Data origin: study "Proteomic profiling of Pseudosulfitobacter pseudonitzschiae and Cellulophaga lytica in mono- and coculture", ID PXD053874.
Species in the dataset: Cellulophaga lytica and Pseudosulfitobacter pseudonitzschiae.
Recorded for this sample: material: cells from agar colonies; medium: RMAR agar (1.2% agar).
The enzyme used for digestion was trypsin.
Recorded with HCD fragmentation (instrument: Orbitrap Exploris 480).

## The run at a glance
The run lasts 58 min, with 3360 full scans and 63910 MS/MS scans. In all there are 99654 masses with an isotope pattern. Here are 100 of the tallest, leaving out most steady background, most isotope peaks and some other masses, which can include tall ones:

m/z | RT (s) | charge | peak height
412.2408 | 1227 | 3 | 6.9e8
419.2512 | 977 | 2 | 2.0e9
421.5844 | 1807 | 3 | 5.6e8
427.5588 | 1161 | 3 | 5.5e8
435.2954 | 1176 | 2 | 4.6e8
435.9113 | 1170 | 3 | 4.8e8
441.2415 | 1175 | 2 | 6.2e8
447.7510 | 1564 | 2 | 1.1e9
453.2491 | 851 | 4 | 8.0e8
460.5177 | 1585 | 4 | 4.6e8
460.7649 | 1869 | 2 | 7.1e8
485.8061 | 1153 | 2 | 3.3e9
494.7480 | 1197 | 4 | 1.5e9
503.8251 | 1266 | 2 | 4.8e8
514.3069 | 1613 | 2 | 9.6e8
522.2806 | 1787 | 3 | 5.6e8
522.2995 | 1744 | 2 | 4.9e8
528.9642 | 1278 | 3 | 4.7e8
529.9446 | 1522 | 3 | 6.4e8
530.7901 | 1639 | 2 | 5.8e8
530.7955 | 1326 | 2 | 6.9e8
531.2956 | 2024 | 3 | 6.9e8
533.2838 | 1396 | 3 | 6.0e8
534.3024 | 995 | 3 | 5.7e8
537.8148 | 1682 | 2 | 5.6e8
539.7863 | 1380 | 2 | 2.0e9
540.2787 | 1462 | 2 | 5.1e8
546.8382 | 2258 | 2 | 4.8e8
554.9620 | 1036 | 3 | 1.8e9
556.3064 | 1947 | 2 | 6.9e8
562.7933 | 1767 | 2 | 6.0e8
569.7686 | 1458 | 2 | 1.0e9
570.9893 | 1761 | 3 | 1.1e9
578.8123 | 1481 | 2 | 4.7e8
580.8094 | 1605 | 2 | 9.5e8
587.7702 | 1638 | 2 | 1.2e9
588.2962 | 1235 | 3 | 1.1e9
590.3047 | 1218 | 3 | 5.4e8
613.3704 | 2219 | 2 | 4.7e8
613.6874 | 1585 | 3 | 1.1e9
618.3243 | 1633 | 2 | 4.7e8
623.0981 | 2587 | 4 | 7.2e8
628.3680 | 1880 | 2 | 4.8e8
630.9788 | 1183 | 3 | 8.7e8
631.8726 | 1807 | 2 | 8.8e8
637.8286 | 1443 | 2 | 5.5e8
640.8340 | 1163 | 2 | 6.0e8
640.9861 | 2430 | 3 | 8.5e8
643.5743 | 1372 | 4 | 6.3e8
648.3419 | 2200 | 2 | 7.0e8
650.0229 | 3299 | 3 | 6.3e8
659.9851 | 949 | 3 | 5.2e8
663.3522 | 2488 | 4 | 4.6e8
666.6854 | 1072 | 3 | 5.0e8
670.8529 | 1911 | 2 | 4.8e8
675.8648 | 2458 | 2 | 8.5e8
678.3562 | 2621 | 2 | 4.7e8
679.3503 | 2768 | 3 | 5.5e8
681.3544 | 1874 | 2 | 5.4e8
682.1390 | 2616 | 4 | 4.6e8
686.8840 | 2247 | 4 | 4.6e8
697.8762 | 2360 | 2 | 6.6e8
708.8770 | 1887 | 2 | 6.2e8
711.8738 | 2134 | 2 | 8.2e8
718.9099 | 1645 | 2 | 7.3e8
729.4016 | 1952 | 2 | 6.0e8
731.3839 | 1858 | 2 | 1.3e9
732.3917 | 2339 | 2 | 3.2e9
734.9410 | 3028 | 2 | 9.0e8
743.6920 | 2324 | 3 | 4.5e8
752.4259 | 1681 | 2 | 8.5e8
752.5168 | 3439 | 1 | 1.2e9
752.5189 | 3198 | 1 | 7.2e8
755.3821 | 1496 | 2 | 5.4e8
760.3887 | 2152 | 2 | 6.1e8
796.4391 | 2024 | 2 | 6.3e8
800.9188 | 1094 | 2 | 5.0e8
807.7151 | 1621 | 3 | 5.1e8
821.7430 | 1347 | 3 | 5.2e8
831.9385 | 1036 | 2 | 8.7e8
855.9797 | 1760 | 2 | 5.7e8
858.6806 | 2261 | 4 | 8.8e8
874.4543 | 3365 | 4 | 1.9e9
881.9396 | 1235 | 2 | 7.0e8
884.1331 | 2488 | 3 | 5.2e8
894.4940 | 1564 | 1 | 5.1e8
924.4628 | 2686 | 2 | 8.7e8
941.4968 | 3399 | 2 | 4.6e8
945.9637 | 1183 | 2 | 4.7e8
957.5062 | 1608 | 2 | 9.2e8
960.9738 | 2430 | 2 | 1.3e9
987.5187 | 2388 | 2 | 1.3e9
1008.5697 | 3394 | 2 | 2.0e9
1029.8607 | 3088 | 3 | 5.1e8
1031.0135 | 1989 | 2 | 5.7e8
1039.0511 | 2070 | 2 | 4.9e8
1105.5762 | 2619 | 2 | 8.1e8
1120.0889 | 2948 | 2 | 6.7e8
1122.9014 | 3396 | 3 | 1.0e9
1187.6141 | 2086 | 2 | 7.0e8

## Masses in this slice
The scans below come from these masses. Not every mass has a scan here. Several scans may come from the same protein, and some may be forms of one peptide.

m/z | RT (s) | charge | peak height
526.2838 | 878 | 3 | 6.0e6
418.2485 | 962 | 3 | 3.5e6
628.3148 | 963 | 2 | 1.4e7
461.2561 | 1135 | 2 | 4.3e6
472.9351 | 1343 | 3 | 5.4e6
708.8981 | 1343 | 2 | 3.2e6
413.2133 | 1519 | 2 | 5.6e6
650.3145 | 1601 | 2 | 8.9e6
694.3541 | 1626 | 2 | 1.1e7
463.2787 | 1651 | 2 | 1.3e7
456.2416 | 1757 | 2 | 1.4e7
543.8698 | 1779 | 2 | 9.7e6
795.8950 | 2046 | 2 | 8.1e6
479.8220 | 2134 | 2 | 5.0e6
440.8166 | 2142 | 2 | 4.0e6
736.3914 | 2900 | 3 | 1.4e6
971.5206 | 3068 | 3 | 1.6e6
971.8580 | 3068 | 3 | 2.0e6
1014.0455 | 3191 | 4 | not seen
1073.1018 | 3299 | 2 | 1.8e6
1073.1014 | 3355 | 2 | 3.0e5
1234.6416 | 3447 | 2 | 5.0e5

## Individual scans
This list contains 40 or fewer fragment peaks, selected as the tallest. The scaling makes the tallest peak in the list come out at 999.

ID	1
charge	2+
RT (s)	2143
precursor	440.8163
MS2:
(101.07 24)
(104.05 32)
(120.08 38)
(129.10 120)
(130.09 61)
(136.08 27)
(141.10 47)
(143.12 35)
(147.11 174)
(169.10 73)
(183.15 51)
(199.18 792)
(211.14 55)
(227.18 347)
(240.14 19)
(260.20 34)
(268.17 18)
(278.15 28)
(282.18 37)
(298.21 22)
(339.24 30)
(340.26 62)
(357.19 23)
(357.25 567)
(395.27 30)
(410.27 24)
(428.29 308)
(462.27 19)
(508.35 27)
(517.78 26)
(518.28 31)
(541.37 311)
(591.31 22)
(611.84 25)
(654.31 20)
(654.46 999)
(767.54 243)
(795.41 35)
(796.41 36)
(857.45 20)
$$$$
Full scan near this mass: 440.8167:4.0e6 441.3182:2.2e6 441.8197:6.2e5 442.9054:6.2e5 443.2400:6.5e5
Peptide call: LLLLAPIK (99%)
Fragment annotation:
- y1-H2O, 129.10
- y1-NH3, 130.09
- int(AP-CO), 141.10
- y1, 147.11
- int(AP), 169.10
- int(PI-CO), 183.15
- a2, 199.18
- int(PI), 211.14
- b2, 227.18
- y2, 260.20
- int(LAP), 282.18
- int(LLA), 298.21
- y3-H2O, 339.24
- b3, 340.26
- y3, 357.25
- int(LLAP), 395.27
- y4-H2O, 410.27
- y4, 428.29
- y5, 541.37
- y6, 654.46
- y7, 767.54

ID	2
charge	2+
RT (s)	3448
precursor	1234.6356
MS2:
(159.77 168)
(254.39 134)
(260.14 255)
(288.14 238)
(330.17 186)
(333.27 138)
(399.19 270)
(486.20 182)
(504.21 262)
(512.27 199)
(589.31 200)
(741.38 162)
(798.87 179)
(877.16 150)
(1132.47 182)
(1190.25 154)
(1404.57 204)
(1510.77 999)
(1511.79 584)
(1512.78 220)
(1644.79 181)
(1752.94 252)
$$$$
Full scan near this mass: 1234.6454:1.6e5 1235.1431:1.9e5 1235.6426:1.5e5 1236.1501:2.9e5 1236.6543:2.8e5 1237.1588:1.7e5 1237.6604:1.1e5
Peptide call: C[+71.0371]ISELVELPIDTLTEFFNSVK (90%)
Fragment annotation:
- a2, 260.14
- b2, 288.14
- int(ISE), 330.17
- b4-H2O, 486.20
- b4, 504.21
- y6, 741.38
- y13, 1510.77
- y15, 1752.94

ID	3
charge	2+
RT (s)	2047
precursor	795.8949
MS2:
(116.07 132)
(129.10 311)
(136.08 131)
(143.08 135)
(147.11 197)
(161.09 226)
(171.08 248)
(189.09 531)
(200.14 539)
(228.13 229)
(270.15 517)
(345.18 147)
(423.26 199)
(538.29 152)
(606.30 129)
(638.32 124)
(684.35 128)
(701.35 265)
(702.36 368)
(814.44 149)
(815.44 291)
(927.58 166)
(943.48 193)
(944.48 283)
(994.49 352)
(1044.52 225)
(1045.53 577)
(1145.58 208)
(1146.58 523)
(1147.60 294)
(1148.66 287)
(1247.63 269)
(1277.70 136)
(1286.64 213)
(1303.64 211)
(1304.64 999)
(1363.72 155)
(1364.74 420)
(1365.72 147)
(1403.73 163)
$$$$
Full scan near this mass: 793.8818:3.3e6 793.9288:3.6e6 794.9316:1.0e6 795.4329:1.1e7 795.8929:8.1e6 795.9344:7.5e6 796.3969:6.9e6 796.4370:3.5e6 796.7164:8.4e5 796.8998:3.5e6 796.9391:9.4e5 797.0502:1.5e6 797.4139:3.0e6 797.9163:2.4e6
Peptide call: STVGTTTEIYDYLK (90%)
Fragment annotation:
- y1-H2O, 129.10
- imm Y, 136.08
- y1, 147.11
- a2, 161.09
- b2-H2O, 171.08
- b2, 189.09
- b3-H2O, 270.15
- b4, 345.18
- y3, 423.26
- y4, 538.29
- y5, 701.35
- y6, 814.44
- y7, 943.48
- y8, 1044.52
- y9, 1145.58
- y11-NH3, 1286.64
- y11, 1303.64

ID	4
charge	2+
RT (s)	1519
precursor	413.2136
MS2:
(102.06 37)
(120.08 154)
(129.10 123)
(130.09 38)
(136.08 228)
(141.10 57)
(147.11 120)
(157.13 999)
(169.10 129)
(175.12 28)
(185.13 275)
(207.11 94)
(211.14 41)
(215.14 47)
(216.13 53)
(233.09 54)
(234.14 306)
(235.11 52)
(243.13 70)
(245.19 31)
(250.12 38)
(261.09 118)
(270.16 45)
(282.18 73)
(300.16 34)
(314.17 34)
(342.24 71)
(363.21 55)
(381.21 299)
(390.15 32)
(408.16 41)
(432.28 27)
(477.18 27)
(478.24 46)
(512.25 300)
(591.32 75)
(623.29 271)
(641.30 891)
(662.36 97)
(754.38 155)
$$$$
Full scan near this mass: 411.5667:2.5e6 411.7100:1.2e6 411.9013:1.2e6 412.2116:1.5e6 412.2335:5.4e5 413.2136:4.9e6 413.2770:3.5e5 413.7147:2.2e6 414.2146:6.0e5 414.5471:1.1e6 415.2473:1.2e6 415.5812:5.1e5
Peptide call: ALEMFSK (99%)
Fragment annotation:
- imm E, 102.06
- imm F, 120.08
- y1-H2O, 129.10
- y1-NH3, 130.09
- y1, 147.11
- a2, 157.13
- b2, 185.13
- int(FS-CO), 207.11
- int(LE-CO), 215.14
- y2-H2O, 216.13
- int(EM-CO), 233.09
- y2, 234.14
- int(FS), 235.11
- int(LE), 243.13
- int(EM), 261.09
- b3, 314.17
- y3-H2O, 363.21
- y3, 381.21
- int(EMF-H2O), 390.15
- int(EMF), 408.16
- y4, 512.25
- y5-H2O, 623.29
- y5, 641.30
- y6, 754.38

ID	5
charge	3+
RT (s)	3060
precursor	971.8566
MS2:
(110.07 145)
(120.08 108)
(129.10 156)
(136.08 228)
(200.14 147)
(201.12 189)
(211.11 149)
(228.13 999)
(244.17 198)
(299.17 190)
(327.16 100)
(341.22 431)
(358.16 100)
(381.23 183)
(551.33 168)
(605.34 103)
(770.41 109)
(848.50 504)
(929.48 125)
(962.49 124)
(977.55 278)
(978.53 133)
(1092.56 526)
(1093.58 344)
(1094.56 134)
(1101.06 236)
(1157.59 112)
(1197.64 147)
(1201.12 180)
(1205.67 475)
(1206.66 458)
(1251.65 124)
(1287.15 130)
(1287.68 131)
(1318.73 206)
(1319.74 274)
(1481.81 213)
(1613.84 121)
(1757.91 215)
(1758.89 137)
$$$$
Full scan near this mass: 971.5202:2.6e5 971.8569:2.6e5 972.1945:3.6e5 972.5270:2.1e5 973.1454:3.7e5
Peptide call: INLATSLGSSLVGSMYILDEPSIGLHPK selected as M+1 (90%)
Fragment annotation:
- imm H, 110.07
- y1-H2O, 129.10
- imm Y, 136.08
- a2, 200.14
- int(SL), 201.12
- b2-NH3, 211.11
- b2, 228.13
- y2, 244.17
- int(NLA), 299.17
- b3, 341.22
- int(LDE), 358.16
- y3, 381.23
- y5, 551.33
- y8, 848.50
- y9, 977.55
- y10, 1092.56
- y12, 1318.73
- y13, 1481.81

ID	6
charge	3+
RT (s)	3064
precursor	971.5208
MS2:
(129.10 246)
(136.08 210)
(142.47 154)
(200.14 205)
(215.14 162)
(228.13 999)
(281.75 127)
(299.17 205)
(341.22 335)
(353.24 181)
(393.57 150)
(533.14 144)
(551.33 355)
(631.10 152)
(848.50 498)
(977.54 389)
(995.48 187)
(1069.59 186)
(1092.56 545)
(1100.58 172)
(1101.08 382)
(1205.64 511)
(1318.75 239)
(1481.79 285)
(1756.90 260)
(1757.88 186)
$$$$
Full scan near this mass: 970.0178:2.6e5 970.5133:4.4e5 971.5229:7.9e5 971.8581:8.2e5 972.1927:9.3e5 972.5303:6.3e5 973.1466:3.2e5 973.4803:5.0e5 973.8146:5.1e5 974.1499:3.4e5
Peptide call: INLATSLGSSLVGSMYILDEPSIGLHPK (90%)
Fragment annotation:
- y1-H2O, 129.10
- imm Y, 136.08
- a2, 200.14
- b2, 228.13
- int(NLA), 299.17
- b3, 341.22
- y5, 551.33
- y8, 848.50
- y9, 977.54
- y10, 1092.56
- y21 2+, 1100.58
- y21 2+ 13C, 1101.08
- y11, 1205.64
- y12, 1318.75
- y13, 1481.79
- y16, 1756.90

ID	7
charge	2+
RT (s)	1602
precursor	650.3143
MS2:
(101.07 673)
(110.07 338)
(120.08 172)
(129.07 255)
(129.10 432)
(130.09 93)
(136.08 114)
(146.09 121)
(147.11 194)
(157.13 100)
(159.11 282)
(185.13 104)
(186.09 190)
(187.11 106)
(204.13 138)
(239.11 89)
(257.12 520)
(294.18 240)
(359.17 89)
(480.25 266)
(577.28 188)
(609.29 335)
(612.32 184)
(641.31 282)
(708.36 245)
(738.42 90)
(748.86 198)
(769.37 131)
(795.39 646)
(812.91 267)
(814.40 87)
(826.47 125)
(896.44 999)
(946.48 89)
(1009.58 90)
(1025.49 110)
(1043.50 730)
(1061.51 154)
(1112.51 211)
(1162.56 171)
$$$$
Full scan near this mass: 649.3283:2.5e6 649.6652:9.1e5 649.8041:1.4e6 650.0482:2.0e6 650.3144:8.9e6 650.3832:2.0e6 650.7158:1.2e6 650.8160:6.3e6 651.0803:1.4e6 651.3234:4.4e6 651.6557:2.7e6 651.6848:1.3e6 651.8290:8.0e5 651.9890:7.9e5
Peptide call: AGQFTSVEGEFK (99%)
Fragment annotation:
- a2, 101.07
- imm F, 120.08
- b2, 129.07
- y1-H2O, 129.10
- y1-NH3, 130.09
- y1, 147.11
- int(SV-CO), 159.11
- int(GQ), 186.09
- int(SV), 187.11
- b3-H2O, 239.11
- b3, 257.12
- y2, 294.18
- y4, 480.25
- y10-H2O 2+, 577.28
- y5, 609.29
- p-H2O 2+, 641.31
- y6, 708.36
- y7, 795.39
- y8, 896.44
- y9-H2O, 1025.49
- y9, 1043.50

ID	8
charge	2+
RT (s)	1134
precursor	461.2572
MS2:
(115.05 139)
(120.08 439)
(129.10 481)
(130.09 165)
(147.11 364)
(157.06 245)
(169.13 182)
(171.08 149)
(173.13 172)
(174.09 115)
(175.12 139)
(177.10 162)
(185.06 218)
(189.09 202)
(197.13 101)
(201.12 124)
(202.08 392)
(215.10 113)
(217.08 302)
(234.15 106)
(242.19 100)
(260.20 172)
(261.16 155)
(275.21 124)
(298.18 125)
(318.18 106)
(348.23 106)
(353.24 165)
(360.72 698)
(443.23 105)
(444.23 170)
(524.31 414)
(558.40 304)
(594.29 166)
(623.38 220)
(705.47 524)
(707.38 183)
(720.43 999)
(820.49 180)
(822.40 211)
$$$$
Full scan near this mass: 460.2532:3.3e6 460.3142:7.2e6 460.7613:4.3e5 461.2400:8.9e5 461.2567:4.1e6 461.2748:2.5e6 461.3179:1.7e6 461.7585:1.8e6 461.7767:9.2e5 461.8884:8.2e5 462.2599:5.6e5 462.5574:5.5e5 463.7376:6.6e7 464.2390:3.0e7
Peptide call: SNPVTYIK (99%)
Fragment annotation:
- y1-H2O, 129.10
- y1-NH3, 130.09
- y1, 147.11
- a2, 174.09
- b2-NH3, 185.06
- b2, 202.08
- y2-H2O, 242.19
- y2, 260.20
- int(PVT), 298.18
- y6 2+, 360.72
- y4, 524.31
- y5, 623.38
- y6, 720.43

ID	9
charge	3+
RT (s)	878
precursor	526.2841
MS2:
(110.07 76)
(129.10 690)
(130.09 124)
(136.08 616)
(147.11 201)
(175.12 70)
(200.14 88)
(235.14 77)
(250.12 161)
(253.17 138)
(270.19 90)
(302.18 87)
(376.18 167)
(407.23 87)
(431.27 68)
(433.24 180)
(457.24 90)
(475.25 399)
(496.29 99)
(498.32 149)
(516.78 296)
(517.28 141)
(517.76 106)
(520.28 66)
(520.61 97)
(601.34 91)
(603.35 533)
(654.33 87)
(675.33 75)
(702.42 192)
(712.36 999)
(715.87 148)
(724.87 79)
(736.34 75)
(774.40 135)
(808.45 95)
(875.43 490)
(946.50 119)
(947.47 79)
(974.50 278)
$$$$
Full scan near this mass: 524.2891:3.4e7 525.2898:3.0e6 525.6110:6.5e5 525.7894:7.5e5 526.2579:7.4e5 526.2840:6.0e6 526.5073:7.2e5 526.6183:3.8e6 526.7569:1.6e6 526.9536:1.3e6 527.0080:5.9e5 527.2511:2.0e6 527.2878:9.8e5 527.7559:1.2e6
Peptide call: LRPETDYVKVNDK (99%)
Fragment annotation:
- y1-H2O, 129.10
- y1-NH3, 130.09
- imm Y, 136.08
- y1, 147.11
- b3-H2O 2+, 175.12
- b2-NH3, 253.17
- b2, 270.19
- y5 2+, 302.18
- y3, 376.18
- y7 2+, 433.24
- y4-H2O, 457.24
- y4, 475.25
- p-H2O 3+, 520.28
- p-NH3 3+, 520.61
- b10 2+, 601.34
- y5, 603.35
- y11 2+, 654.33
- y6, 702.42
- b6, 712.36
- b12 2+, 715.87
- b7, 875.43
- a8, 946.50
- b8, 974.50

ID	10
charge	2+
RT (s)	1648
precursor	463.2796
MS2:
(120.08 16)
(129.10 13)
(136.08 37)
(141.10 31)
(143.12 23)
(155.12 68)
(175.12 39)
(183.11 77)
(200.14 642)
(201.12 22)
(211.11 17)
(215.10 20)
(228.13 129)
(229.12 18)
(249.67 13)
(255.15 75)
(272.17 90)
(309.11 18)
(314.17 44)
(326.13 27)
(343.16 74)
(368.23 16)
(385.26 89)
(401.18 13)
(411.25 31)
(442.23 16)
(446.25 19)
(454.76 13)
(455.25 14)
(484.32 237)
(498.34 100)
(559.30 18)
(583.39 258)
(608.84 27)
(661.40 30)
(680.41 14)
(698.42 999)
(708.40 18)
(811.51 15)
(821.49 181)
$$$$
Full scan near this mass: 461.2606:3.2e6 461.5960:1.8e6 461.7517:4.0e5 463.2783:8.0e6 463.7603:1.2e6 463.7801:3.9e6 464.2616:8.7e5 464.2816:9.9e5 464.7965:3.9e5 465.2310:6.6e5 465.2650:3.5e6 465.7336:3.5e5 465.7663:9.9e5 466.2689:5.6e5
Peptide call: NIDVVIPR (99%)
Fragment annotation:
- y1, 175.12
- a2, 200.14
- b2-NH3, 211.11
- int(DV), 215.10
- b2, 228.13
- y2-NH3, 255.15
- y2, 272.17
- int(DVV), 314.17
- b3-NH3, 326.13
- b3, 343.16
- y3-NH3, 368.23
- y3, 385.26
- b4, 442.23
- y4, 484.32
- y5, 583.39
- y6-H2O, 680.41
- y6, 698.42
- y7, 811.51

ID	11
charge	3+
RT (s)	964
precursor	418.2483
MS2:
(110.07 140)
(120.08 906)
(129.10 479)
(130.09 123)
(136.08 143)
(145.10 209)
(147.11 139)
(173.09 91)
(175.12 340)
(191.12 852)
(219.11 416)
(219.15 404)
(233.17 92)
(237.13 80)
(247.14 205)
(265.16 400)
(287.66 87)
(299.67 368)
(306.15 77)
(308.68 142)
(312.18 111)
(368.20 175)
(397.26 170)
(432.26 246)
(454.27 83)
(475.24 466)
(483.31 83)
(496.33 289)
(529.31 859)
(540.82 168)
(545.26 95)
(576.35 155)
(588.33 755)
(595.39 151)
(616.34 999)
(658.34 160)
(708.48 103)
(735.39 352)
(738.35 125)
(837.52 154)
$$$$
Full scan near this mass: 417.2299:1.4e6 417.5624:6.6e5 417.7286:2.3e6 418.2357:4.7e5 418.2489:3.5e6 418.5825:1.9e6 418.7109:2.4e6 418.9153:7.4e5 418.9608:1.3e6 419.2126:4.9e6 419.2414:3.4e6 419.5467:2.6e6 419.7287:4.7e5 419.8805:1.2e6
Peptide call: TADKELVVHIK (99%)
Fragment annotation:
- imm H, 110.07
- y1-H2O, 129.10
- y1-NH3, 130.09
- a2, 145.10
- y1, 147.11
- b2, 173.09
- y3, 397.26
- y8 2+, 483.31
- y4, 496.33
- y9 2+, 540.82
- b5, 545.26
- y10 2+, 576.35
- y5, 595.39
- b6, 658.34
- y6, 708.48
- y7, 837.52

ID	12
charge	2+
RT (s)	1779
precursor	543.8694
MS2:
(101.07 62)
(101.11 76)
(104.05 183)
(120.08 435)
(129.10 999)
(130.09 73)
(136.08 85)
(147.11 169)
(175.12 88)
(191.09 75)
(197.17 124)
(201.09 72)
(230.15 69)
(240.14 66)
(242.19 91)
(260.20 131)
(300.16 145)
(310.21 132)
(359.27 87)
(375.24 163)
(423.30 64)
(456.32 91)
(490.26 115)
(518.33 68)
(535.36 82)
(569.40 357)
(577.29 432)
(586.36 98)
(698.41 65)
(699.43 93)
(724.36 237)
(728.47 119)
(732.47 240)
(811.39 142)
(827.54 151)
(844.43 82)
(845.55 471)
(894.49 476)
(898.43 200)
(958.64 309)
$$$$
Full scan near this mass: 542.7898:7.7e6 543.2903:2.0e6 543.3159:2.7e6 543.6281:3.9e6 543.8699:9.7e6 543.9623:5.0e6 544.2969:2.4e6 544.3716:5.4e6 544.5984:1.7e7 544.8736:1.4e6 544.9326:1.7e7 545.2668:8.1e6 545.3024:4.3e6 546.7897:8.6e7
Peptide call: KLLYPIVLK (99%)
Fragment annotation:
- a1, 101.11
- y1-H2O, 129.10
- y1-NH3, 130.09
- imm Y, 136.08
- y1, 147.11
- b2, 242.19
- y2, 260.20
- int(PIV), 310.21
- y3, 359.27
- int(PIVL), 423.30
- b4, 518.33
- p-NH3 2+, 535.36
- y5, 569.40
- b6, 728.47
- y6, 732.47
- b7, 827.54
- y7, 845.55
- y8, 958.64
Probably co-isolated: TKIIFQSSFSDSLR, 3+, precursor 543.63. Ions: y1 175.12, b2 230.15, y3 375.24, b4 456.32, y5 577.29, y6 724.36, y7 811.39, y8 898.43

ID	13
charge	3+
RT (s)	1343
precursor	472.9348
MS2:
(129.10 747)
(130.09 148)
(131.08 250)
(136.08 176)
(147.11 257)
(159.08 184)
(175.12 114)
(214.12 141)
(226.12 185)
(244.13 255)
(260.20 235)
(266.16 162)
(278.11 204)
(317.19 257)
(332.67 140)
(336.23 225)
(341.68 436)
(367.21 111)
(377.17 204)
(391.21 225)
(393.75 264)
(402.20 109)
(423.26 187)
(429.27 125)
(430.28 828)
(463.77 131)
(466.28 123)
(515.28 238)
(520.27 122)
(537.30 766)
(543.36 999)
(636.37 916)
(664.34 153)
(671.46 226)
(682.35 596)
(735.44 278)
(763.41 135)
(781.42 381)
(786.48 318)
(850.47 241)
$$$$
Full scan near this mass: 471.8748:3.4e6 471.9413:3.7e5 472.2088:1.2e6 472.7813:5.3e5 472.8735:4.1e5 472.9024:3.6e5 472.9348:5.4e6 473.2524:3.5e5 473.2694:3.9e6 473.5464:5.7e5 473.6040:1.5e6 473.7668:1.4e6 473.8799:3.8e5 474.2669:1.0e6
Peptide call: KHTVTDVVNYIK (99%)
Fragment annotation:
- y1-H2O, 129.10
- y1-NH3, 130.09
- imm Y, 136.08
- y1, 147.11
- int(VN), 214.12
- y2, 260.20
- b2, 266.16
- int(NY), 278.11
- b6-H2O 2+, 332.67
- b6 2+, 341.68
- b3, 367.21
- y3, 423.26
- b4, 466.28
- y4, 537.30
- y5, 636.37
- b6-H2O, 664.34
- b6, 682.35
- y6, 735.44
- b7-H2O, 763.41
- b7, 781.42
- y7, 850.47

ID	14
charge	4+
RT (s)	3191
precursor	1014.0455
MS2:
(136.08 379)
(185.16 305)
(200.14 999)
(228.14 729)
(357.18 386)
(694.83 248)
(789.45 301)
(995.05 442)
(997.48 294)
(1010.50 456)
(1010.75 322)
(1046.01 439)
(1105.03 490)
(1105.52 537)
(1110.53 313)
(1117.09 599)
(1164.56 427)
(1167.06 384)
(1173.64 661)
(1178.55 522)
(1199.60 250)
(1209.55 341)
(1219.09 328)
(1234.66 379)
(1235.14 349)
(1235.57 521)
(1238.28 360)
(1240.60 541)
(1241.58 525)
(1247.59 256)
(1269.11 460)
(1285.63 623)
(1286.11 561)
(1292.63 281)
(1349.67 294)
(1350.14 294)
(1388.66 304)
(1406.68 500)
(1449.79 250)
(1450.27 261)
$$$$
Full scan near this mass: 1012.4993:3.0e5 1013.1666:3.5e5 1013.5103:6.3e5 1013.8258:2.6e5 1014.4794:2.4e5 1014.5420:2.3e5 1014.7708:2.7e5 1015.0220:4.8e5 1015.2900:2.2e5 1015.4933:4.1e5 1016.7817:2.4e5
Peptide call: INLATSLGSSLVGSMYILDEPSIGLHPKDTENLIDVLK (60%)
Fragment annotation:
- imm Y, 136.08
- a2, 200.14
- b2, 228.14
- int(ENL), 357.18
- y18 2+, 995.05
- y20 2+, 1117.09
- y21 2+, 1173.64

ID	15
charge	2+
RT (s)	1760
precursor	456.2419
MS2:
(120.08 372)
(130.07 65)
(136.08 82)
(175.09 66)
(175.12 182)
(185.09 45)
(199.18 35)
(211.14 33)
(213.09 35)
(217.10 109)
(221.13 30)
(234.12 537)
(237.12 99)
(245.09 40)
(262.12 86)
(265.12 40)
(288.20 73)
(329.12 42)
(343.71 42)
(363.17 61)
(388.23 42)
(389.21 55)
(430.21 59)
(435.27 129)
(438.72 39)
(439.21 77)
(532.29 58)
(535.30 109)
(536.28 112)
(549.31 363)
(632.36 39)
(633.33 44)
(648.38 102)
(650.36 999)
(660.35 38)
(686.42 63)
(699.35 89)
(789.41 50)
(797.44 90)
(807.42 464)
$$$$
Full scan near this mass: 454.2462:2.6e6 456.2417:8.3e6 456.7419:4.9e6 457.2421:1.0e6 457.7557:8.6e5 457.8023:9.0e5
Peptide call: NFTNFIR (99%)
Fragment annotation:
- imm F, 120.08
- y1, 175.12
- a2, 234.12
- b2-NH3, 245.09
- b2, 262.12
- y2, 288.20
- b3, 363.17
- y3, 435.27
- y4-NH3, 532.29
- y4, 549.31
- y5-H2O, 632.36
- y5-NH3, 633.33
- y5, 650.36
- y6, 797.44

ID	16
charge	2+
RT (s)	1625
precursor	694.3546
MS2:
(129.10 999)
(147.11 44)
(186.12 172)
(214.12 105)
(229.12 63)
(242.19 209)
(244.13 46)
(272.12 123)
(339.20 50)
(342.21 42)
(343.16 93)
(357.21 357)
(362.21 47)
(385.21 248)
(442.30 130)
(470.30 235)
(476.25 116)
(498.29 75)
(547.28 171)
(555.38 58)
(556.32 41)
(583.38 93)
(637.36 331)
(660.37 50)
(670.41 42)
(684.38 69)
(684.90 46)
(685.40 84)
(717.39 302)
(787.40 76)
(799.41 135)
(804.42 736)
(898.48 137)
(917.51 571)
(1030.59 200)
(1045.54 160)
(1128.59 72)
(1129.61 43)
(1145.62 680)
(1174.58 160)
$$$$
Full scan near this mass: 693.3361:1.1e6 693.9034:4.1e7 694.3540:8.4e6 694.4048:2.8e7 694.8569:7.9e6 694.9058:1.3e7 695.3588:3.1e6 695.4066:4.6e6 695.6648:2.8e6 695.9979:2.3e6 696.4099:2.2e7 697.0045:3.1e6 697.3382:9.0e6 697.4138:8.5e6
Peptide call: NVEFVDQNPIGR (90%)
Fragment annotation:
- a2, 186.12
- b2, 214.12
- b3, 343.16
- y5, 556.32
- y6, 684.38
- y7, 799.41
- y8, 898.48
- y9, 1045.54
- y10, 1174.58
Probably co-isolated: IKDILSGLANNTK, 2+, precursor 693.90. Ions: y1 147.11, b2 242.19, b3 357.21, b4 470.30, y4 476.25, y5 547.28, b5 583.38, y6 660.37, b6 670.41, y7 717.39, y8 804.42, y9 917.51, y10 1030.59, y11 1145.62

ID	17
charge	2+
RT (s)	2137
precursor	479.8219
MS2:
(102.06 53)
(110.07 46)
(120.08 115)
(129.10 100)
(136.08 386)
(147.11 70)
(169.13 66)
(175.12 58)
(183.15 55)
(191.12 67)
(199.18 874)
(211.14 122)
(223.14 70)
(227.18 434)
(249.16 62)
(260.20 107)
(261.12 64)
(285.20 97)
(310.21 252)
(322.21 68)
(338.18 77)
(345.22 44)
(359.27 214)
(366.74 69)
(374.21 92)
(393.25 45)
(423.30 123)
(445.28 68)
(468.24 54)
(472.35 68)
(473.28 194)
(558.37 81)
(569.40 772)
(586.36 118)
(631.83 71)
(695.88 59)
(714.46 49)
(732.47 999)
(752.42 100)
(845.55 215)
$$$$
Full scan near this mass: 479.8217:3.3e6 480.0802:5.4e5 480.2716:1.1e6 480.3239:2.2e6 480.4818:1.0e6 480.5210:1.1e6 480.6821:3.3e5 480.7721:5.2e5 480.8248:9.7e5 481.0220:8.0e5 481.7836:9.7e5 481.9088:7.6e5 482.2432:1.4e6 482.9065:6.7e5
Relative to scan 12, this peptide measures about 128.10 Da lighter. The peaks in common include scan 12's y1, y2, y3, y5, y6 and y7.
Peptide call: LLYPIVLK (99%)
Fragment annotation:
- y1-H2O, 129.10
- imm Y, 136.08
- y1, 147.11
- int(PI-CO), 183.15
- a2, 199.18
- int(PI), 211.14
- b2, 227.18
- y2, 260.20
- int(YP), 261.12
- y5 2+, 285.20
- int(PIV), 310.21
- y3, 359.27
- y6 2+, 366.74
- int(LYP), 374.21
- int(PIVL), 423.30
- y4, 472.35
- int(YPIV), 473.28
- y5, 569.40
- y6, 732.47
- y7, 845.55

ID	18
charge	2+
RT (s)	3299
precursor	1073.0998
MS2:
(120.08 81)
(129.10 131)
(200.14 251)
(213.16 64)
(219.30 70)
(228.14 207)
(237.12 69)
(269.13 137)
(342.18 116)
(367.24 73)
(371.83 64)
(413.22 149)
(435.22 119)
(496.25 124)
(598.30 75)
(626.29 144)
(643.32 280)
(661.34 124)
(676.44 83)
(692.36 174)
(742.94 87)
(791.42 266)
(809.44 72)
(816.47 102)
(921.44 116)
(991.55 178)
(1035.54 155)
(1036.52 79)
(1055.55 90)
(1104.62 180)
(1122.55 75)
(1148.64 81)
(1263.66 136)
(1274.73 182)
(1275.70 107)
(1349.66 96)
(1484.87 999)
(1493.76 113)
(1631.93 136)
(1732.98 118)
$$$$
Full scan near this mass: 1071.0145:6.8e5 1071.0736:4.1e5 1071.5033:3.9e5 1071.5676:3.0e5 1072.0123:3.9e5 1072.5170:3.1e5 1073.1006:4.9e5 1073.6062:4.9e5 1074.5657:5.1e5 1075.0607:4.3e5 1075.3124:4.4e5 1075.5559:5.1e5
Peptide call: NINATFPLGILTVVTGVSGSGK (99%)
Fragment annotation:
- imm F, 120.08
- y1-H2O, 129.10
- a2, 200.14
- b2, 228.14
- b3, 342.18
- b4, 413.22
- y5, 435.22
- b5-H2O, 496.25
- b6-H2O, 643.32
- b6, 661.34
- y8, 692.36
- y16 2+, 742.94
- y9, 791.42
- y17 2+, 816.47
- y11, 991.55
- y12, 1104.62
- y14, 1274.73
- y16, 1484.87
- y17, 1631.93
- y18, 1732.98

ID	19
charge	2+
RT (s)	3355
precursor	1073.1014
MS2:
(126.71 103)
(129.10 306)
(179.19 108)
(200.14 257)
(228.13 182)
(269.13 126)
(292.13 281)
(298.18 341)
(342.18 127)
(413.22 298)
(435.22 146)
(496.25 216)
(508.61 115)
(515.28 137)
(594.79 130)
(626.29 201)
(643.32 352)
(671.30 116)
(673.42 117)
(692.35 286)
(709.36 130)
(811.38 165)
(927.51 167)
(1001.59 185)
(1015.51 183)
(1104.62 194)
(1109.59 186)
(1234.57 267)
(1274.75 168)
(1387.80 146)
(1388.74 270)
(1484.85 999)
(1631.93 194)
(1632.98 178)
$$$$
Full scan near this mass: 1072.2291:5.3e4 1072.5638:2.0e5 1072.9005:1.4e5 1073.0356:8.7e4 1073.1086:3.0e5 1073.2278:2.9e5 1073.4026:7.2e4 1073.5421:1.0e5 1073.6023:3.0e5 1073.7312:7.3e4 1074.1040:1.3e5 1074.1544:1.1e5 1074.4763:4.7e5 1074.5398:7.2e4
The same precursor as scan 18. Recurring here: that scan's b3, b4, y5, y8, y12, y14, y16 and y17.
Peptide call: NINATFPLGILTVVTGVSGSGK (90%)
Fragment annotation:
- y1-H2O, 129.10
- a2, 200.14
- b2, 228.13
- b3, 342.18
- b4, 413.22
- y5, 435.22
- b5-H2O, 496.25
- b6-H2O, 643.32
- y8, 692.35
- y12, 1104.62
- y14, 1274.75
- y15, 1387.80
- y16, 1484.85
- y17, 1631.93

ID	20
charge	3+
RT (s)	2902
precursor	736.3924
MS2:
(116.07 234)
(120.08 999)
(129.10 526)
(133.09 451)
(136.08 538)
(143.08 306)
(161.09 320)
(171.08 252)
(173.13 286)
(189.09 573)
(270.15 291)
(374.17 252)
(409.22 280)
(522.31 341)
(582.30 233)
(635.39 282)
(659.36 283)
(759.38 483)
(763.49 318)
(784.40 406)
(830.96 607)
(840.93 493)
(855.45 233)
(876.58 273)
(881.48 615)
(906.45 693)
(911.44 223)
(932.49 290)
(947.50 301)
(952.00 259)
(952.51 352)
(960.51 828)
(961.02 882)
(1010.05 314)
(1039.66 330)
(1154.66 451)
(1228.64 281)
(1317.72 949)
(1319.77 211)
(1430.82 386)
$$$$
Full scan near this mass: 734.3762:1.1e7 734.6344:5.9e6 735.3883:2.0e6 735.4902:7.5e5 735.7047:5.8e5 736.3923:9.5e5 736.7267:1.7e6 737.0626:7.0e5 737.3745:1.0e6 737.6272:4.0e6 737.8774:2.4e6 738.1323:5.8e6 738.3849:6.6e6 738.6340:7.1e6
Compared with scan 3, the neutral mass is about 616.38 Da heavier. Recurring here: scan 3's b2. Shifted by that mass: that scan's y1 to 763.49 (y6 here), y4 to 1154.66 (y9 here), y5 to 1317.72 (y10 here), y6 to 1430.82 (y11 here).
Peptide call: STVGTTTEIYDYLKLLYAR (99%)
Fragment annotation:
- imm Y, 136.08
- a2, 161.09
- b2-H2O, 171.08
- b2, 189.09
- b3-H2O, 270.15
- y3, 409.22
- y4, 522.31
- y5, 635.39
- y10 2+, 659.36
- y6, 763.49
- y13 2+, 830.96
- y7, 876.58
- y14 2+, 881.48
- y16-NH3 2+, 952.00
- y16-NH3 2+ 13C, 952.51
- y16 2+, 960.51
- y17 2+, 1010.05
- y9, 1154.66
- y10, 1317.72
- y11, 1430.82

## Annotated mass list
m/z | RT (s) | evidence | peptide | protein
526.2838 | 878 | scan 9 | LRPETDYVKVNDK | UvrABC system protein A (F0RAI4)
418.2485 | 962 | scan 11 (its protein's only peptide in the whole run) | TADKELVVHIK | Uncharacterized protein (F0RHB8) (rests on one peptide)
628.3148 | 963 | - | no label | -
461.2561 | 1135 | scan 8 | SNPVTYIK | UvrABC system protein A (F0RAI4)
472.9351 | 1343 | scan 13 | KHTVTDVVNYIK | UvrABC system protein A (F0RAI4)
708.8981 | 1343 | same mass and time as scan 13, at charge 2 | KHTVTDVVNYIK | UvrABC system protein A (F0RAI4)
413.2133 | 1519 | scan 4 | ALEMFSK | UvrABC system protein A (F0RAI4)
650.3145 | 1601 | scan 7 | AGQFTSVEGEFK | UvrABC system protein A (F0RAI4)
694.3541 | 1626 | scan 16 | NVEFVDQNPIGR | UvrABC system protein A (F0RAI4)
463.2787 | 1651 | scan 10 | NIDVVIPR | UvrABC system protein A (F0RAI4)
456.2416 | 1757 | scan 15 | NFTNFIR | UvrABC system protein A (F0RAI4)
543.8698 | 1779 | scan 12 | KLLYPIVLK | UvrABC system protein A (F0RAI4)
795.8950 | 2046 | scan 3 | STVGTTTEIYDYLK | UvrABC system protein A (F0RAI4)
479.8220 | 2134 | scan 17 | LLYPIVLK | UvrABC system protein A (F0RAI4)
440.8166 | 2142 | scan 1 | LLLLAPIK | UvrABC system protein A (F0RAI4)
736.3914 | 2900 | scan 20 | STVGTTTEIYDYLKLLYAR | UvrABC system protein A (F0RAI4)
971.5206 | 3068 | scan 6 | INLATSLGSSLVGSMYILDEPSIGLHPK | UvrABC system protein A (F0RAI4)
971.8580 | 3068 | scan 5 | INLATSLGSSLVGSMYILDEPSIGLHPK selected as M+1 | UvrABC system protein A (F0RAI4)
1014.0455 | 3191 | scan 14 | INLATSLGSSLVGSMYILDEPSIGLHPKDTENLIDVLK (uncertain) | UvrABC system protein A (F0RAI4), if the peptide is right
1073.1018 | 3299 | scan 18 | NINATFPLGILTVVTGVSGSGK | UvrABC system protein A (F0RAI4)
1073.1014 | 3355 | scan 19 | NINATFPLGILTVVTGVSGSGK | UvrABC system protein A (F0RAI4)
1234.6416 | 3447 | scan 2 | C[+71.0371]ISELVELPIDTLTEFFNSVK | UvrABC system protein A (F0RAI4)

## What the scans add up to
- Scans 1, 2, 3, 4, 5, 6, 7, 8, 9, 10, 12, 13, 15, 16, 17, 18, 19 and 20: 16 peptides of UvrABC system protein A (Celly_2730, F0RAI4). These scans cover residues 25-32, 105-123, 138-149, 157-164, 174-180, 399-432, 480-507, 590-596, 607-628, 634-642, 651-662, 666-677 and 681-688 of its 925 residues. Scan 14 may belong here too.